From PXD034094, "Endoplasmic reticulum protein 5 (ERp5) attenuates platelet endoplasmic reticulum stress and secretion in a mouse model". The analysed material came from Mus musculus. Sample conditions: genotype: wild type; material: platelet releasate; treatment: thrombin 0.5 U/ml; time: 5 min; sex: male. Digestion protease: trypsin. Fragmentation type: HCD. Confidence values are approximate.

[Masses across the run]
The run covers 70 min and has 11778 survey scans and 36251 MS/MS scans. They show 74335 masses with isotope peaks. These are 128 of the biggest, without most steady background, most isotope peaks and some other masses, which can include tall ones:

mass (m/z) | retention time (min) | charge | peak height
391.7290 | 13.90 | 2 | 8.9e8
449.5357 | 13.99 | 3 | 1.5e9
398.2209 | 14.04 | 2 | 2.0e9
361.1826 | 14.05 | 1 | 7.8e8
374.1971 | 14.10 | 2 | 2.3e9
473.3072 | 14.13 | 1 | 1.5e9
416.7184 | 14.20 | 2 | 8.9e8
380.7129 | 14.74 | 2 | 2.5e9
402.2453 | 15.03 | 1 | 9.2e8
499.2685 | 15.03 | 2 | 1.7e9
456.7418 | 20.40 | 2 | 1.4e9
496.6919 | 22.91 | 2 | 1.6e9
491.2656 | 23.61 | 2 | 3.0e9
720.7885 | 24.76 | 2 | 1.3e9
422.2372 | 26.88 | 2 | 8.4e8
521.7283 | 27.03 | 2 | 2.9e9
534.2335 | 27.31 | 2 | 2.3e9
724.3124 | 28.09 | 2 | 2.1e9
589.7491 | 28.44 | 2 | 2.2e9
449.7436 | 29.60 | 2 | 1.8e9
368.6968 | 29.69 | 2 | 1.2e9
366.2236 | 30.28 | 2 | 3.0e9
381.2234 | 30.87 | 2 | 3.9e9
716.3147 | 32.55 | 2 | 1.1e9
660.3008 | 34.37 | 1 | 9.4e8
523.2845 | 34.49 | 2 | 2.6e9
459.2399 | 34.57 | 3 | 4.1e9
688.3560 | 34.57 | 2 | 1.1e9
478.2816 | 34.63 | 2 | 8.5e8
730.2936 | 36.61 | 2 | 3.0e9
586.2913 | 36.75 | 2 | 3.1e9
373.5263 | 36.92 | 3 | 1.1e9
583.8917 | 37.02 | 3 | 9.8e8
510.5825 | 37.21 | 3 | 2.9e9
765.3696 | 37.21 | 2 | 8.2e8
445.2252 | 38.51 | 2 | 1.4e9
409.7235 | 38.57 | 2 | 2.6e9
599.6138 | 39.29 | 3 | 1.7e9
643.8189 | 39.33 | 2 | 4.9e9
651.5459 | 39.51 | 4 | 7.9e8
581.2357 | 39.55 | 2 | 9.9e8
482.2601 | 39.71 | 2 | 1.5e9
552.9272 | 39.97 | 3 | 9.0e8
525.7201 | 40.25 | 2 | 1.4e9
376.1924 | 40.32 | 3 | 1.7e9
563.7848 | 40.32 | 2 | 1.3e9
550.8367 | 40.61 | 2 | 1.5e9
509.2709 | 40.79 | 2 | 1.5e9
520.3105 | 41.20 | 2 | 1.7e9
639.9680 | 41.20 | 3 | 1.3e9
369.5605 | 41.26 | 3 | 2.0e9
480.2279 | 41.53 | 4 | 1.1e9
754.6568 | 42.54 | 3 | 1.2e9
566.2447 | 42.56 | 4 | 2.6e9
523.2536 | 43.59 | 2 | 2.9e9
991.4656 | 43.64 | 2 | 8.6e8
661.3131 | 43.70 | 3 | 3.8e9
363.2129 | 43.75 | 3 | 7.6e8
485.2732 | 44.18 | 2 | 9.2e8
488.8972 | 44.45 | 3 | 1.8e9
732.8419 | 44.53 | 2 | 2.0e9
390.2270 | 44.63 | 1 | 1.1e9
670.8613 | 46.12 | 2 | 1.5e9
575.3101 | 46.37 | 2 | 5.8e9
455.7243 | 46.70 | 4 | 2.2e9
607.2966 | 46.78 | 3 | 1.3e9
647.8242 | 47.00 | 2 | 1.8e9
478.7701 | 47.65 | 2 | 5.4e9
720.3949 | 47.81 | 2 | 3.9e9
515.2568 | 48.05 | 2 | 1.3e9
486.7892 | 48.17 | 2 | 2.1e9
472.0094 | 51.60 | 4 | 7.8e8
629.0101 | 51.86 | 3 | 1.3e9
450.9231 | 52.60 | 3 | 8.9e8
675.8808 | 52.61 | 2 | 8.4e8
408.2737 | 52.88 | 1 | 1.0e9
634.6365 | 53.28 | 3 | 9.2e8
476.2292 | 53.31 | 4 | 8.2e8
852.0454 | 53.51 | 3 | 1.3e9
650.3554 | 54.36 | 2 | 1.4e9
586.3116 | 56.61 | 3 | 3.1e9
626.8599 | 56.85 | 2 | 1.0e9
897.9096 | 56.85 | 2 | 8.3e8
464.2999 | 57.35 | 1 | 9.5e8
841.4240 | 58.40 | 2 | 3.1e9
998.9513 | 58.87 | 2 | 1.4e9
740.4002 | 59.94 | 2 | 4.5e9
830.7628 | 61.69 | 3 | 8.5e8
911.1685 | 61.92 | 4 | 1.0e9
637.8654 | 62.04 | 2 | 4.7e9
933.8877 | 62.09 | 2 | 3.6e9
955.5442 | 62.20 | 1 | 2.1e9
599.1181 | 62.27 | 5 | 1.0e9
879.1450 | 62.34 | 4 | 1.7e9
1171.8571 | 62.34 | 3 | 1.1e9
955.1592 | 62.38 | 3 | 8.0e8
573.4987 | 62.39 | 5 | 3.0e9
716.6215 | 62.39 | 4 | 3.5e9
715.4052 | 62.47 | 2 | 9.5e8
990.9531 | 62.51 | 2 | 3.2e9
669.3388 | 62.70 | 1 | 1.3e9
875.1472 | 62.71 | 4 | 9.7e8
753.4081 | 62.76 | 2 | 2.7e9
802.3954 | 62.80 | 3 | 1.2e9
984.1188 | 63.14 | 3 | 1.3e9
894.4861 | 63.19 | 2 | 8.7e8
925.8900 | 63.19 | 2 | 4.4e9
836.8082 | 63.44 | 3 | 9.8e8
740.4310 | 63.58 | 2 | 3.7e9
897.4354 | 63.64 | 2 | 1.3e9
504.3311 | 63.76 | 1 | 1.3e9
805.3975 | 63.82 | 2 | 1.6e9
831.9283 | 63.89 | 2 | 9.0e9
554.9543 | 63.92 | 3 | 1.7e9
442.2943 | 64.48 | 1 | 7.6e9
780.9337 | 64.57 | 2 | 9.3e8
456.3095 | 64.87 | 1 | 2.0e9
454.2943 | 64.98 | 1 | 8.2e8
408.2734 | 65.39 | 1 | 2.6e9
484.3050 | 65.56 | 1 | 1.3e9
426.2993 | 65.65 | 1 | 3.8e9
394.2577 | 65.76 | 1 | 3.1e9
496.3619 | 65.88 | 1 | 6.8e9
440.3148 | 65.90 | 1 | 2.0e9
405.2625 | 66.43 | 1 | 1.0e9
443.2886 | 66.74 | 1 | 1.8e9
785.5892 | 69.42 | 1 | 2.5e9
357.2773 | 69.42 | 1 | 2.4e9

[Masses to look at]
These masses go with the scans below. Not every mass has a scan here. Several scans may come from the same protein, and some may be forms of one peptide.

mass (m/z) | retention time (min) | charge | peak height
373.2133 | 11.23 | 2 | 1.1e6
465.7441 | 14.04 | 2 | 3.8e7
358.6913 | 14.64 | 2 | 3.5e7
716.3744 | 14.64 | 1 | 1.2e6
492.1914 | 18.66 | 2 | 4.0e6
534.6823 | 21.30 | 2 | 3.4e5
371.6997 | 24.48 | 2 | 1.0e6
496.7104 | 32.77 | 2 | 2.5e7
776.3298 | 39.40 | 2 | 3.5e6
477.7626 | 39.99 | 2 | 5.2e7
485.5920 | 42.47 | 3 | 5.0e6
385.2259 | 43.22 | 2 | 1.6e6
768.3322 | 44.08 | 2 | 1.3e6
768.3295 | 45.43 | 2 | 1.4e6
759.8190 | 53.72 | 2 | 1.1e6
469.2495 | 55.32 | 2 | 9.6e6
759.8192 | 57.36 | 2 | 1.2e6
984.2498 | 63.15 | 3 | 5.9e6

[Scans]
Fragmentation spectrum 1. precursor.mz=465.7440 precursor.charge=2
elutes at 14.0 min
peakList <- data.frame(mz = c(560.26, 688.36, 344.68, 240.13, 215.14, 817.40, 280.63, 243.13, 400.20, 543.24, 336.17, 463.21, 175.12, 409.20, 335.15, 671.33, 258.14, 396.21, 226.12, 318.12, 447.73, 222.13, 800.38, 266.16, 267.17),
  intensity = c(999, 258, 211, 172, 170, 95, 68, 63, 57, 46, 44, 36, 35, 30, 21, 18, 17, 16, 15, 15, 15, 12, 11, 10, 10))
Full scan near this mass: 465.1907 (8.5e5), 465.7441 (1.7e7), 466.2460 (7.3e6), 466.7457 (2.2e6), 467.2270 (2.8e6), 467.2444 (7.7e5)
Top hit: LEKPQC(cam)R
How sure: confident, 99%
Assignments: 175.12 is y_1, 215.14 is a_2, 226.12 is internal PQ, 240.13 is internal EK-H2O, 243.13 is b_2, 258.14 is internal EK, 280.63 is y_4(2+), 318.12 is y_2-NH3, 335.15 is y_2, 336.17 is y_5-NH3(2+), 344.68 is y_5(2+), 400.20 is y_6-H2O(2+), 409.20 is y_6(2+), 463.21 is y_3, 543.24 is y_4-NH3, 560.26 is y_4, 671.33 is y_5-NH3, 688.36 is y_5, 800.38 is y_6-NH3, 817.40 is y_6

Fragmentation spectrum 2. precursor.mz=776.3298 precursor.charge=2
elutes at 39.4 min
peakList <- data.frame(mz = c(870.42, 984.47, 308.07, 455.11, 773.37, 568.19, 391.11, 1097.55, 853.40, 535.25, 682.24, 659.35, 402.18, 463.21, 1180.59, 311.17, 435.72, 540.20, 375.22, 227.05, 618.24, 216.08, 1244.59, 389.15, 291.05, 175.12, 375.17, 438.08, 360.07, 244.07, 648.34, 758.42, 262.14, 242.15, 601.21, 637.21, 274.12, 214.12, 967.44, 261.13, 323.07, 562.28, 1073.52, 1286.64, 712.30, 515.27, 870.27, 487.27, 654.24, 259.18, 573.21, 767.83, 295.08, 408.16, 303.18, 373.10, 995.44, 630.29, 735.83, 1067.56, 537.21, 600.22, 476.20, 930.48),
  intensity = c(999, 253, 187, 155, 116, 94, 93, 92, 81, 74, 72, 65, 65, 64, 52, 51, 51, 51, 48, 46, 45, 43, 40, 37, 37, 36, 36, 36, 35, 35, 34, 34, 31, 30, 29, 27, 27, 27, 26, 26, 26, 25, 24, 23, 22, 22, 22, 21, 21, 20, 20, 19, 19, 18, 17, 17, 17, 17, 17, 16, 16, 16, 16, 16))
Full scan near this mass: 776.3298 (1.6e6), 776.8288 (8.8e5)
Top hit: C(cam)M(ox)M(ox)LNPPNVC(cam)QR
How sure: confident, 99%
Assignments: 175.12 is y_1, 214.12 is internal NV, 244.07 is b_2-CH4SO, 261.13 is internal M(ox)L, 295.08 is internal M(ox)M(ox), 303.18 is y_2, 308.07 is b_2, 311.17 is internal PNV, 375.17 is internal M(ox)LN, 391.11 is b_3-CH4SO, 408.16 is internal M(ox)M(ox)L, 435.72 is y_7(2+), 455.11 is b_3, 463.21 is y_3, 540.20 is a_4, 562.28 is y_4, 568.19 is b_4, 618.24 is b_5-CH4SO, 654.24 is a_5, 682.24 is b_5, 773.37 is y_6, 853.40 is y_7-NH3, 870.42 is y_7, 967.44 is y_8-NH3, 984.47 is y_8, 1097.55 is y_9, 1180.59 is y_10-CH4SO, 1244.59 is y_10

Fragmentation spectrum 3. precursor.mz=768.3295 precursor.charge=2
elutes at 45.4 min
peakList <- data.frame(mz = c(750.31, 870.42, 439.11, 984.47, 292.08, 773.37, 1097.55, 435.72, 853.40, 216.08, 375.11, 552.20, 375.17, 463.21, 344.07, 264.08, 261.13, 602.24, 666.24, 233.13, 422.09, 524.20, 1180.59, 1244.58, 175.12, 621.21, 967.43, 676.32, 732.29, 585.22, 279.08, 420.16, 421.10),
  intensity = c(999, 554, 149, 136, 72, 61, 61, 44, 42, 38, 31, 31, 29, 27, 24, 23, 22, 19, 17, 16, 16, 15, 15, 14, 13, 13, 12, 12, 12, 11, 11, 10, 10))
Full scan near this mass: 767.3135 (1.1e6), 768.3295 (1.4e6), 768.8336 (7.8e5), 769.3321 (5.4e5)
Compared with scan 2, this peptide measures about 16.00 Da lighter. Recurring here: that scan's y_1, y_3, y_6, y_7, y_7(2+), y_8, y_9 and y_10. Moved by the same mass: that scan's b_2 to 292.08, b_3 to 439.11, b_4 to 552.20, b_5 to 666.24.
Top hit: C(cam)MM(ox)LNPPNVC(cam)QR
How sure: confident, 99%
Assignments: 175.12 is y_1, 233.13 is internal M(ox)L-CO, 261.13 is internal M(ox)L, 264.08 is a_2, 279.08 is internal MM(ox), 292.08 is b_2, 375.11 is b_3-CH4SO, 375.17 is internal M(ox)LN, 421.10 is b_3-H2O, 435.72 is y_7(2+), 439.11 is b_3, 463.21 is y_3, 524.20 is a_4, 552.20 is b_4, 602.24 is b_5-CH4SO, 666.24 is b_5, 676.32 is y_5, 773.37 is y_6, 853.40 is y_7-NH3, 870.42 is y_7, 967.43 is y_8-NH3, 984.47 is y_8, 1097.55 is y_9, 1180.59 is y_10-CH4SO, 1244.58 is y_10

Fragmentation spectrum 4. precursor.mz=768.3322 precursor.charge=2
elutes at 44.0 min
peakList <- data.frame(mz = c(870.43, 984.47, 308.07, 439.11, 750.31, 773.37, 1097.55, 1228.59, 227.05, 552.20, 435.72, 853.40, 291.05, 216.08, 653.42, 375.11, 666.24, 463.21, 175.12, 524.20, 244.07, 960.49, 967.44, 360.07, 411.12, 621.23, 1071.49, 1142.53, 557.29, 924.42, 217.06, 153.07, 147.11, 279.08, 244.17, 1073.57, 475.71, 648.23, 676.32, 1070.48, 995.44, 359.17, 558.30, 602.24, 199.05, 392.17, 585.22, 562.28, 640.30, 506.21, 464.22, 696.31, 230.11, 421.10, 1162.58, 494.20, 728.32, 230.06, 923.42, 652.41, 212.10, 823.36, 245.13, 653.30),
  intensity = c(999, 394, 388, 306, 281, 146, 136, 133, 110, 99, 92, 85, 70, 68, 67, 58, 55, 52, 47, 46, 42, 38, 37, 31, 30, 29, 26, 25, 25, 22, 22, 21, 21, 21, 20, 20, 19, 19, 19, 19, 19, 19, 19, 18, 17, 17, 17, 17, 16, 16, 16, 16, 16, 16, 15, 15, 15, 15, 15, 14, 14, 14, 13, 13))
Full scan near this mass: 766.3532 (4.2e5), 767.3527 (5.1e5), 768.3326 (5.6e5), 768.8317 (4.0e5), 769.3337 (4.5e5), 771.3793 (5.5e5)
The same precursor as scan 3. A modification may sit on another residue here, which would move the fragments between the two sites. Recurring here: scan 3's y_1, y_3, y_5, y_6, y_7, y_7(2+), y_8 and y_9.
Top hit: C(cam)M(ox)MLNPPNVC(cam)QR
How sure: confident, 99%
Assignments: 175.12 is y_1, 212.10 is internal NP, 244.07 is b_2-CH4SO, 245.13 is internal ML, 279.08 is internal M(ox)M, 308.07 is b_2, 359.17 is internal MLN, 375.11 is b_3-CH4SO, 392.17 is internal M(ox)ML, 411.12 is a_3, 421.10 is b_3-H2O, 435.72 is y_7(2+), 439.11 is b_3, 463.21 is y_3, 506.21 is internal M(ox)MLN, 524.20 is a_4, 552.20 is b_4, 562.28 is y_4, 602.24 is b_5-CH4SO, 648.23 is b_5-H2O, 666.24 is b_5, 676.32 is y_5, 696.31 is internal PPNVC(cam)Q, 773.37 is y_6, 853.40 is y_7-NH3, 870.43 is y_7, 967.44 is y_8-NH3, 984.47 is y_8, 1097.55 is y_9, 1228.59 is y_10

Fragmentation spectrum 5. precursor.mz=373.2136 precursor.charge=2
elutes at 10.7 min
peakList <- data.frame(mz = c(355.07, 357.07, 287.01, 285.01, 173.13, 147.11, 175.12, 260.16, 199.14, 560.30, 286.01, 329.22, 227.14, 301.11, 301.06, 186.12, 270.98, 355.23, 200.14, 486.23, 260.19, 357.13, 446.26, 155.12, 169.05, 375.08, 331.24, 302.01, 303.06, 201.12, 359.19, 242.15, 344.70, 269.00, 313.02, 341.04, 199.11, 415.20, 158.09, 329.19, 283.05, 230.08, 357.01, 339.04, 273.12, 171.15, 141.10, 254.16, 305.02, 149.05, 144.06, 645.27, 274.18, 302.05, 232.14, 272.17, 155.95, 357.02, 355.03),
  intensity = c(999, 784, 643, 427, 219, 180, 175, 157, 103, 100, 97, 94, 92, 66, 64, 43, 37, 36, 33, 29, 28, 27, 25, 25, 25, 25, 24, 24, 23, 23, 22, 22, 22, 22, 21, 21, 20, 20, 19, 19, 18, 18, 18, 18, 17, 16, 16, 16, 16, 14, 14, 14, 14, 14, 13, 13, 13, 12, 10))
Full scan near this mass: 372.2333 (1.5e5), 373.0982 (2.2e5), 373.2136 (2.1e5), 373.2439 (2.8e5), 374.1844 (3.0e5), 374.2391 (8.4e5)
Top hit: GKNDAIK
How sure: likely, 80%
Assignments: 147.11 is y_1, 186.12 is b_2, 260.19 is y_2, 272.17 is a_3, 331.24 is y_3, 344.70 is y_6(2+), 415.20 is b_4, 446.26 is y_4, 486.23 is b_5, 560.30 is y_5

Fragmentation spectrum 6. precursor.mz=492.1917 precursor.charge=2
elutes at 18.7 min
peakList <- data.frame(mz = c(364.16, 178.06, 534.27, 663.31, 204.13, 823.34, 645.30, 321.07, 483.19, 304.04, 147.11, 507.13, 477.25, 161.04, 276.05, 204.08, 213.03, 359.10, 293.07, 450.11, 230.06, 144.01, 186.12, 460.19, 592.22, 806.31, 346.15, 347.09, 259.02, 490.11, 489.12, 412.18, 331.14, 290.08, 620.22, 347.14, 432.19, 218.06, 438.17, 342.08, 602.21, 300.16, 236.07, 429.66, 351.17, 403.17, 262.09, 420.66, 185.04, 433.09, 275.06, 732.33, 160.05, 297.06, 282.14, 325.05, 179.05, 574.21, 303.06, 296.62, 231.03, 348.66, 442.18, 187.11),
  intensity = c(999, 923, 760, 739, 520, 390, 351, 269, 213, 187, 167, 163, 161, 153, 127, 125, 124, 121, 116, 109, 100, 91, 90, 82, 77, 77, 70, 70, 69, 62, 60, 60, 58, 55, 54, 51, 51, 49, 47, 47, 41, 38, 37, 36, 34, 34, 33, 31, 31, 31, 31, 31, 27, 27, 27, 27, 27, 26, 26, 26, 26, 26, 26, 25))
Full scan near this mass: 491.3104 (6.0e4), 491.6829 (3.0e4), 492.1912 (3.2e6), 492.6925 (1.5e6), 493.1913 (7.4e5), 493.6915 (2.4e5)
Top hit: C(cam)C(cam)EGIC(cam)GK
How sure: confident, 99%
Assignments: 147.11 is y_1, 186.12 is y_2-H2O, 187.11 is y_2-NH3, 204.13 is y_2, 218.06 is internal C(cam)G, 262.09 is internal C(cam)E-CO, 282.14 is internal EGI-H2O, 290.08 is internal C(cam)E, 293.07 is a_2, 300.16 is internal EGI, 303.06 is b_2-H2O, 321.07 is b_2, 331.14 is internal GIC(cam), 346.15 is y_3-H2O, 347.14 is y_3-NH3, 364.16 is y_3, 403.17 is y_7-H2O(2+), 412.18 is y_7(2+), 450.11 is b_3, 460.19 is internal C(cam)EGI, 477.25 is y_4, 483.19 is parent-H2O(2+), 489.12 is b_4-H2O, 507.13 is b_4, 534.27 is y_5, 592.22 is a_5, 602.21 is b_5-H2O, 620.22 is b_5, 645.30 is y_6-H2O, 663.31 is y_6, 806.31 is y_7-NH3, 823.34 is y_7

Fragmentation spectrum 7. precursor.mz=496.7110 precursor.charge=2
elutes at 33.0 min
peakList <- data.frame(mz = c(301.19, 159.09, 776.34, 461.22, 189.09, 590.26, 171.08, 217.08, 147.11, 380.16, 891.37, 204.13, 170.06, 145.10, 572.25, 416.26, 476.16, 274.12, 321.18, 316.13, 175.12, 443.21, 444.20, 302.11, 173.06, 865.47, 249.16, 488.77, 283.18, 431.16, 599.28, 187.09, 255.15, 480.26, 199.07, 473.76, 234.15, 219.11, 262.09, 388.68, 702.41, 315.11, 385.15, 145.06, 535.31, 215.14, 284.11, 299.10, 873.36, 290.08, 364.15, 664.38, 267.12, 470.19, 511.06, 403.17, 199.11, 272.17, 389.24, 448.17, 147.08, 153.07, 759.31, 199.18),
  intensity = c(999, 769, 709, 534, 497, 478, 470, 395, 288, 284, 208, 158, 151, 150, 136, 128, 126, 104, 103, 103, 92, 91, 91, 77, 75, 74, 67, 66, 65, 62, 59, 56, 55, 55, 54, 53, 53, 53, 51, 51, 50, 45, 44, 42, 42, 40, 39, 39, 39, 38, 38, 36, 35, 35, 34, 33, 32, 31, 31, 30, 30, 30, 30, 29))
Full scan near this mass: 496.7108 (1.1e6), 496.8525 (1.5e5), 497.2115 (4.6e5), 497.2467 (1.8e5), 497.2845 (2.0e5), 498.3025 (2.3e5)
Top hit: TDWEC(cam)PGK
How sure: confident, 99%
Assignments: 147.11 is y_1, 159.09 is immonium W, 189.09 is a_2, 199.07 is b_2-H2O, 204.13 is y_2, 217.08 is b_2, 262.09 is internal EC(cam)-CO, 274.12 is internal DW-CO, 283.18 is y_3-H2O, 290.08 is internal EC(cam), 301.19 is y_3, 302.11 is internal DW, 315.11 is internal C(cam)PG, 316.13 is internal WE, 380.16 is y_6-NH3(2+), 385.15 is b_3-H2O, 388.68 is y_6(2+), 443.21 is y_4-H2O, 444.20 is y_4-NH3, 461.22 is y_4, 476.16 is internal WEC(cam), 572.25 is y_5-H2O, 590.26 is y_5, 759.31 is y_6-NH3, 776.34 is y_6, 873.36 is y_7-H2O, 891.37 is y_7

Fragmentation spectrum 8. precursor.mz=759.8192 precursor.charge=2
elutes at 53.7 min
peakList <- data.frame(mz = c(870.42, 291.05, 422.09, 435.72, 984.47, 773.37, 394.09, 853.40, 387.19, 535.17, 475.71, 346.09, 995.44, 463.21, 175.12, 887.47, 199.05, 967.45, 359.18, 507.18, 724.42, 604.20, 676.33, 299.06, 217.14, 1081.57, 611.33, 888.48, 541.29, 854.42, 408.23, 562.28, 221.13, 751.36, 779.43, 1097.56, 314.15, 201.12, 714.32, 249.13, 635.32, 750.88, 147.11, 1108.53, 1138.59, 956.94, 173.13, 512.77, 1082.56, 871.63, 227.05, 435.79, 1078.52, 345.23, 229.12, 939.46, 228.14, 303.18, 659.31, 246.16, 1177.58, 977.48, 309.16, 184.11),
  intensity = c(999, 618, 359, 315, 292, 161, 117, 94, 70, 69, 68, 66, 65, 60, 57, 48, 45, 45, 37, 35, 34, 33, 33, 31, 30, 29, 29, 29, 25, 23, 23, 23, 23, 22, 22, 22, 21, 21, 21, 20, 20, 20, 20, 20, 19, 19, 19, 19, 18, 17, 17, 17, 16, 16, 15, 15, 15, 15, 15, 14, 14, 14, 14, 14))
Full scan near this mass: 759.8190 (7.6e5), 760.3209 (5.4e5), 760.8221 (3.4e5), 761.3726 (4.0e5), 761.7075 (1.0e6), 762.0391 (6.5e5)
Relative to scan 3, the neutral mass is about 17.02 Da lighter. Shared peaks include scan 3's y_1, y_3, y_5, y_6, y_7, y_7(2+), y_8 and y_9. Moved by the same mass: that scan's b_3 to 422.09, b_4 to 535.17.
Top hit: C(pyrocam)M(ox)MLNPPNVC(cam)QR
How sure: probable, 85%
Assignments: 175.12 is y_1, 227.05 is b_2-CH4SO, 228.14 is internal LN, 291.05 is b_2, 303.18 is y_2, 359.18 is internal MLN, 387.19 is y_6(2+), 394.09 is a_3, 408.23 is internal PPNV, 422.09 is b_3, 435.72 is y_7(2+), 463.21 is y_3, 507.18 is a_4, 535.17 is b_4, 562.28 is y_4, 676.33 is y_5, 773.37 is y_6, 853.40 is y_7-NH3, 870.42 is y_7, 967.45 is y_8-NH3, 984.47 is y_8, 1097.56 is y_9

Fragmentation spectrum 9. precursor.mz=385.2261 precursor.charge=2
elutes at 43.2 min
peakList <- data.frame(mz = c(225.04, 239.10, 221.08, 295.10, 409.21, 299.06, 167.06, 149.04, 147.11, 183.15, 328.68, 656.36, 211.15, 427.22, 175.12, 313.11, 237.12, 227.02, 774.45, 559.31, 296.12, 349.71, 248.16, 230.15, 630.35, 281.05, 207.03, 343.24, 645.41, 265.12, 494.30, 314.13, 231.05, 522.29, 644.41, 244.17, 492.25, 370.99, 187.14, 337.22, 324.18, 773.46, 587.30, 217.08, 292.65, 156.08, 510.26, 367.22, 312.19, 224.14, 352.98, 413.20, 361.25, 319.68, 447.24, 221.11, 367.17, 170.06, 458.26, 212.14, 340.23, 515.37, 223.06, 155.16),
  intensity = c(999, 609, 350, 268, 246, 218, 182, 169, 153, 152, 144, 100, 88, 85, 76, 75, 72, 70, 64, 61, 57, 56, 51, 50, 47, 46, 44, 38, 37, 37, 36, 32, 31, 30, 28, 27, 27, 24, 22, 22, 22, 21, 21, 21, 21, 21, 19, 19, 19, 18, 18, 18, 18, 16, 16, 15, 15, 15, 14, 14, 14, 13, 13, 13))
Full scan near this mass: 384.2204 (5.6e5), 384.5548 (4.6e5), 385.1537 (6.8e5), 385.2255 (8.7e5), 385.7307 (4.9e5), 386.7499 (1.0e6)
Top hit: LPTDVPK
How sure: confident, 99%
Assignments: 147.11 is y_1, 183.15 is a_2, 211.15 is b_2, 244.17 is y_2, 296.12 is internal PTD-H2O, 312.19 is b_3, 314.13 is internal PTD, 319.68 is y_6-H2O(2+), 328.68 is y_6(2+), 343.24 is y_3, 409.21 is b_4-H2O, 413.20 is internal PTDV, 427.22 is b_4, 458.26 is y_4, 510.26 is internal PTDVP, 559.31 is y_5, 656.36 is y_6

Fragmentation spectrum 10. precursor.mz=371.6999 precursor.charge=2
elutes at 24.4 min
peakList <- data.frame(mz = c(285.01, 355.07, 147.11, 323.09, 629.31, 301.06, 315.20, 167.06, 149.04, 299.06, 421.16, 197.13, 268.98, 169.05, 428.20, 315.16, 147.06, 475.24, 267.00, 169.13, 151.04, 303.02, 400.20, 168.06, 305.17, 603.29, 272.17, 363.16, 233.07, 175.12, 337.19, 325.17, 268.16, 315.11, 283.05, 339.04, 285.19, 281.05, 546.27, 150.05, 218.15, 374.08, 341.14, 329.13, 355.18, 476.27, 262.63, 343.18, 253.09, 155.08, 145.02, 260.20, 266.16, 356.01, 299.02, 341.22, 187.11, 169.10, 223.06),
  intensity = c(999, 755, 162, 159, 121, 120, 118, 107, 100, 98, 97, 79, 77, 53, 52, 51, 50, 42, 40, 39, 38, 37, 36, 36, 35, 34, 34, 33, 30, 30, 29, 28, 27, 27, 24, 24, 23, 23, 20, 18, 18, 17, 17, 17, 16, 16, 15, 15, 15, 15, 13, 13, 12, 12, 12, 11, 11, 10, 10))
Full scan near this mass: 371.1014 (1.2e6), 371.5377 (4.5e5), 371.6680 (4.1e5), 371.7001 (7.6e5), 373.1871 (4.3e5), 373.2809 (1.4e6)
Top hit: (+26)-IGAC(cam)PAK
How sure: unlikely, 30%
Assignments: 147.11 is y_1, 169.13 is a_2, 197.13 is b_2, 218.15 is y_2, 268.16 is b_3, 315.20 is y_3, 400.20 is a_4, 428.20 is b_4, 475.24 is y_4, 546.27 is y_5, 603.29 is y_6

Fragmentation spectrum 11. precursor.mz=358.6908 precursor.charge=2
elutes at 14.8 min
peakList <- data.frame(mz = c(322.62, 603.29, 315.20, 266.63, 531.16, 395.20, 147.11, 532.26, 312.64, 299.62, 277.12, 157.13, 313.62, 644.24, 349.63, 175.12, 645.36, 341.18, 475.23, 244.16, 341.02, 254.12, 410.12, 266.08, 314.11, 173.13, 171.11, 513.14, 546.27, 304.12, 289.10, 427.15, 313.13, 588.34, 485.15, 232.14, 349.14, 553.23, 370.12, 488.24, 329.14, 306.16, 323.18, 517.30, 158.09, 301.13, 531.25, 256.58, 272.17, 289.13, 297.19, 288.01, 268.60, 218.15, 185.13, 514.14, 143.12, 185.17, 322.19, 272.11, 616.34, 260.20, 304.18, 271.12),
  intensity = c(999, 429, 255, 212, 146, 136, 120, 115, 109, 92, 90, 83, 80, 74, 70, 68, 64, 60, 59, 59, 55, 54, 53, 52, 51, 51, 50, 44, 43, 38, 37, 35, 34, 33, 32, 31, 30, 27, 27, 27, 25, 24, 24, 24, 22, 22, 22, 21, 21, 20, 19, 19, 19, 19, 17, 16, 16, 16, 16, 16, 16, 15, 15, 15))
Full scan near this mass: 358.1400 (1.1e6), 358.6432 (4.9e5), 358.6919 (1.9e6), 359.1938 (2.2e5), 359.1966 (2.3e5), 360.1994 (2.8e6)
Top hit: IGAC(cam)PAK
How sure: confident, 99%
Assignments: 143.12 is a_2, 147.11 is y_1, 171.11 is b_2, 218.15 is y_2, 289.10 is internal GAC(cam), 297.19 is y_3-H2O, 315.20 is y_3, 475.23 is y_4, 546.27 is y_5, 603.29 is y_6

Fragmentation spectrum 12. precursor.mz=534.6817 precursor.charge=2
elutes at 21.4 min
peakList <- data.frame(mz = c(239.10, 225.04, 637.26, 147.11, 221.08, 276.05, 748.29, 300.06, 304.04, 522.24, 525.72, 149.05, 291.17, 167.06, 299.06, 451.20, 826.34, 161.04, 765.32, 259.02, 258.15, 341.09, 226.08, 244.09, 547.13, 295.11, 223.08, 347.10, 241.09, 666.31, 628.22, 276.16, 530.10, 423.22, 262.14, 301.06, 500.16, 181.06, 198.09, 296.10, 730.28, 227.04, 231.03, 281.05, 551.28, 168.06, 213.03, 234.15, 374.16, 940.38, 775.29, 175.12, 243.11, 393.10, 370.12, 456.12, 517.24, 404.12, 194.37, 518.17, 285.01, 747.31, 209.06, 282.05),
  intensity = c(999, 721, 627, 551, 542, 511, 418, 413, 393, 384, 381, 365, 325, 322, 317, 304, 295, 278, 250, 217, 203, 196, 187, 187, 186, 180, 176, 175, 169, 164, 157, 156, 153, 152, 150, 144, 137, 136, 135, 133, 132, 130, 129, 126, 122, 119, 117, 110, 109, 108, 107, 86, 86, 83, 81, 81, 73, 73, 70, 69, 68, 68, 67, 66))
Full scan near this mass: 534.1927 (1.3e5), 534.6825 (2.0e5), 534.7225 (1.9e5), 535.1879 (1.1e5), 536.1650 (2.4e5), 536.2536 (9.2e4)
Top hit: C(cam)C(cam)Q(-nh3)DAC(cam)GSK
How sure: probable, 90%
Assignments: 147.11 is y_1, 234.15 is y_2, 291.17 is y_3, 404.12 is internal DAC(cam)G, 451.20 is y_4, 522.24 is y_5, 530.10 is b_4-NH3, 547.13 is b_4, 637.26 is y_6, 730.28 is y_7-H2O, 748.29 is y_7

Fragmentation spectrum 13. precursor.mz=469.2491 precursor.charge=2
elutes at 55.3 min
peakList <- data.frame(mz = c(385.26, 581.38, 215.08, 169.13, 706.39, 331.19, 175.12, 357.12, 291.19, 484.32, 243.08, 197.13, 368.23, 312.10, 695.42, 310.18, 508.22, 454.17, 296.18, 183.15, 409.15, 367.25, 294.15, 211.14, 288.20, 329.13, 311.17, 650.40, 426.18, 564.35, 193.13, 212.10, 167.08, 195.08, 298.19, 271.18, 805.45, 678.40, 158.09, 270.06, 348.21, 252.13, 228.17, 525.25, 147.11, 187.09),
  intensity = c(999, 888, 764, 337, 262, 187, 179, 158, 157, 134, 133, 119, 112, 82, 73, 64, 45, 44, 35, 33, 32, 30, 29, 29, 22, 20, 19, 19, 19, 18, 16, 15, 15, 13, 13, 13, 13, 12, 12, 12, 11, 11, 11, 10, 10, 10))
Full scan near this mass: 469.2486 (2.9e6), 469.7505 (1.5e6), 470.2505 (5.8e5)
Top hit: C(pyrocam)VNPVPIR
How sure: likely, 75%
Assignments: 158.09 is y_1-NH3, 169.13 is internal PV-CO, 175.12 is y_1, 183.15 is internal PI-CO, 197.13 is internal PV, 211.14 is internal PI, 212.10 is internal NP, 215.08 is a_2, 243.08 is b_2, 271.18 is y_2-NH3, 288.20 is y_2, 291.19 is y_5(2+), 311.17 is internal VNP, 329.13 is a_3, 348.21 is y_6(2+), 357.12 is b_3, 367.25 is y_3-H2O, 368.23 is y_3-NH3, 385.26 is y_3, 426.18 is a_4, 454.17 is b_4, 484.32 is y_4, 564.35 is y_5-NH3, 581.38 is y_5, 678.40 is y_6-NH3, 695.42 is y_6

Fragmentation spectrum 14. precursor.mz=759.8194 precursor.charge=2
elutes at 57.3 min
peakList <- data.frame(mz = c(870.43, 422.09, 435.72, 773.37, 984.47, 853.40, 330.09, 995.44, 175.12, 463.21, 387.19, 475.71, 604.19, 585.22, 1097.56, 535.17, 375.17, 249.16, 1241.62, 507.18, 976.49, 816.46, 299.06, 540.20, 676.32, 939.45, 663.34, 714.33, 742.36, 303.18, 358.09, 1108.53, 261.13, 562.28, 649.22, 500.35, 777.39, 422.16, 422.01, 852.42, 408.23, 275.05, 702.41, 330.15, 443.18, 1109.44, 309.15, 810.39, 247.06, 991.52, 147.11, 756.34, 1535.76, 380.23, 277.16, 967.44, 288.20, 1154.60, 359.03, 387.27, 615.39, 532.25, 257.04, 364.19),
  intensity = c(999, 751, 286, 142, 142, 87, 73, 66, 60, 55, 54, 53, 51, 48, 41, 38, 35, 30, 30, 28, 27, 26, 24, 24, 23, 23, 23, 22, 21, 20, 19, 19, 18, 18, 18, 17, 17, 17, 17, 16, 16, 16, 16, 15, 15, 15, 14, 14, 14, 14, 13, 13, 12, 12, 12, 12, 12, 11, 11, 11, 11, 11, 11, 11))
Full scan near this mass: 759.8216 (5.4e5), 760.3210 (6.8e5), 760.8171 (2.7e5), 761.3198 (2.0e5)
Same precursor as scan 8, but 4 min later. A modification may sit on another residue here, which would move the fragments between the two sites. Recurring here: that scan's y_4, y_5, y_6, y_6(2+), y_7, y_7(2+), y_8 and y_9.
Top hit: C(pyrocam)MM(ox)LNPPNVC(cam)QR
How sure: likely, 75%
Assignments: 175.12 is y_1, 247.06 is a_2, 257.04 is b_2-H2O, 261.13 is internal M(ox)L, 275.05 is b_2, 303.18 is y_2, 309.15 is internal NPP, 358.09 is b_3-CH4SO, 375.17 is internal M(ox)LN, 387.19 is y_6(2+), 408.23 is internal PPNV, 422.09 is b_3, 435.72 is y_7(2+), 463.21 is y_3, 507.18 is a_4, 535.17 is b_4, 562.28 is y_4, 585.22 is b_5-CH4SO, 649.22 is b_5, 676.32 is y_5, 756.34 is y_6-NH3, 773.37 is y_6, 853.40 is y_7-NH3, 870.43 is y_7, 967.44 is y_8-NH3, 984.47 is y_8, 1097.56 is y_9

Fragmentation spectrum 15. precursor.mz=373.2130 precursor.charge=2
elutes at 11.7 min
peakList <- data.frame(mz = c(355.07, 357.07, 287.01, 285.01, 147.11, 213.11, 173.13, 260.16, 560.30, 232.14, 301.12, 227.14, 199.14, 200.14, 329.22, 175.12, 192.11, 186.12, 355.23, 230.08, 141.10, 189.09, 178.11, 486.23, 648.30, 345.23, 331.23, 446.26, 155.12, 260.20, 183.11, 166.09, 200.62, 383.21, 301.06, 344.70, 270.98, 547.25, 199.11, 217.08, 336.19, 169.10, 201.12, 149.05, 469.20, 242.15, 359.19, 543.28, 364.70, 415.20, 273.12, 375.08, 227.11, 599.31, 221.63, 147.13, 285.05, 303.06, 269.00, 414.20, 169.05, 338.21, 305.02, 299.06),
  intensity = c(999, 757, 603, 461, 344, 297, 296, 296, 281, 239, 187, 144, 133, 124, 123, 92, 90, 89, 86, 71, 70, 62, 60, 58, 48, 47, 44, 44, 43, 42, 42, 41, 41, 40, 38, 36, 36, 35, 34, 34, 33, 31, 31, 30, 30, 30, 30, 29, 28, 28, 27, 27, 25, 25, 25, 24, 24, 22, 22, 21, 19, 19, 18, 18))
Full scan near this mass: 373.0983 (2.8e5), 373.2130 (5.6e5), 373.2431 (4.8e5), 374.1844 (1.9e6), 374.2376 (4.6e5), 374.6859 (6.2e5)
Top hit: GKNDAIK
How sure: confident, 99%
Assignments: 147.11 is y_1, 169.10 is b_2-NH3, 186.12 is b_2, 260.20 is y_2, 331.23 is y_3, 336.19 is y_6-NH3(2+), 344.70 is y_6(2+), 364.70 is parent-NH3(2+), 415.20 is b_4, 446.26 is y_4, 469.20 is b_5-NH3, 486.23 is b_5, 543.28 is y_5-NH3, 560.30 is y_5, 599.31 is b_6

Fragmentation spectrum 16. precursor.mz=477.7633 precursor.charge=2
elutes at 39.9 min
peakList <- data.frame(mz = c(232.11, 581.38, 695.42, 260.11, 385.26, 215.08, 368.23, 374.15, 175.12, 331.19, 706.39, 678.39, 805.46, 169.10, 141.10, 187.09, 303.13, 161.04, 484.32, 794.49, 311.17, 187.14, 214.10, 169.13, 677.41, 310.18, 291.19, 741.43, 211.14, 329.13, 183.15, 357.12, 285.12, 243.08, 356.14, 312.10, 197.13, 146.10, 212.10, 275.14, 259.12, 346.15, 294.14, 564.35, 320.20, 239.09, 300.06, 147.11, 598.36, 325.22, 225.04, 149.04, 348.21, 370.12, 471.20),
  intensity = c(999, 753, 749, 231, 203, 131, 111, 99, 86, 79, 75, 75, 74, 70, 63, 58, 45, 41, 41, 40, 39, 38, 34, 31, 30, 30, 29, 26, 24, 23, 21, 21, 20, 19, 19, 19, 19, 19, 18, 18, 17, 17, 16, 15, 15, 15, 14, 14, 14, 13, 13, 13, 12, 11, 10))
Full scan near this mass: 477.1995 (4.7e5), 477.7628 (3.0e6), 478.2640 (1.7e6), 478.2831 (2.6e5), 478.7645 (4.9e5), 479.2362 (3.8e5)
Top hit: C(cam)VNPVPIR
How sure: confident, 99%
Assignments: 169.13 is internal PV-CO, 175.12 is y_1, 183.15 is internal PI-CO, 197.13 is internal PV, 211.14 is internal PI, 212.10 is internal NP, 232.11 is a_2, 260.11 is b_2, 291.19 is y_5(2+), 311.17 is internal VNP, 346.15 is a_3, 348.21 is y_6(2+), 356.14 is b_3-H2O, 357.12 is b_3-NH3, 368.23 is y_3-NH3, 374.15 is b_3, 385.26 is y_3, 471.20 is b_4, 484.32 is y_4, 564.35 is y_5-NH3, 581.38 is y_5, 678.39 is y_6-NH3, 695.42 is y_6, 794.49 is y_7

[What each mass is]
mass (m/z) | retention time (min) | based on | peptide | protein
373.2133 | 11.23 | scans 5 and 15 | GKNDAIK | Slpi
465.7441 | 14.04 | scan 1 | LEKPQC(cam)R | Slpi
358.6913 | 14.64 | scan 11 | IGAC(cam)PAK | Slpi
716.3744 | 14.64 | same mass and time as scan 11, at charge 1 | IGAC(cam)PAK | Slpi
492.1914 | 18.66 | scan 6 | C(cam)C(cam)EGIC(cam)GK | Slpi
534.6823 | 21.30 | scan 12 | C(cam)C(cam)Q(-nh3)DAC(cam)GSK | Slpi
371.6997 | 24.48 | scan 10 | (+26)-IGAC(cam)PAK (only a guess) | Slpi, if the peptide is right
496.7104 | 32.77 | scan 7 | TDWEC(cam)PGK | Slpi
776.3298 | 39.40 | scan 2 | C(cam)M(ox)M(ox)LNPPNVC(cam)QR | Slpi
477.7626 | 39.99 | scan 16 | C(cam)VNPVPIR | Slpi
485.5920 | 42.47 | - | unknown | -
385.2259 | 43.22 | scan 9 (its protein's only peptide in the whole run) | LPTDVPK | Sacs (rests on one peptide)
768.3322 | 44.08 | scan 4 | C(cam)M(ox)MLNPPNVC(cam)QR | Slpi
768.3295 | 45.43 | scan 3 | C(cam)MM(ox)LNPPNVC(cam)QR | Slpi
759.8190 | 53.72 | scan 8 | C(pyrocam)M(ox)MLNPPNVC(cam)QR | Slpi
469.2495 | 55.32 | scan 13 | C(pyrocam)VNPVPIR (uncertain) | Slpi, if the peptide is right
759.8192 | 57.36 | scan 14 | C(pyrocam)MM(ox)LNPPNVC(cam)QR (uncertain) | Slpi, if the peptide is right
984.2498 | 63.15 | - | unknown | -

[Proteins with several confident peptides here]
- Scans 1, 2, 3, 4, 6, 7, 8, 11, 12, 15 and 16: 8 peptides of Antileukoproteinase (Slpi, P97430). These scans cover residues 26-39, 47-61, 64-80, 97-108 and 118-125 of its 131 residues. Scans 5, 10, 13 and 14 may belong here too.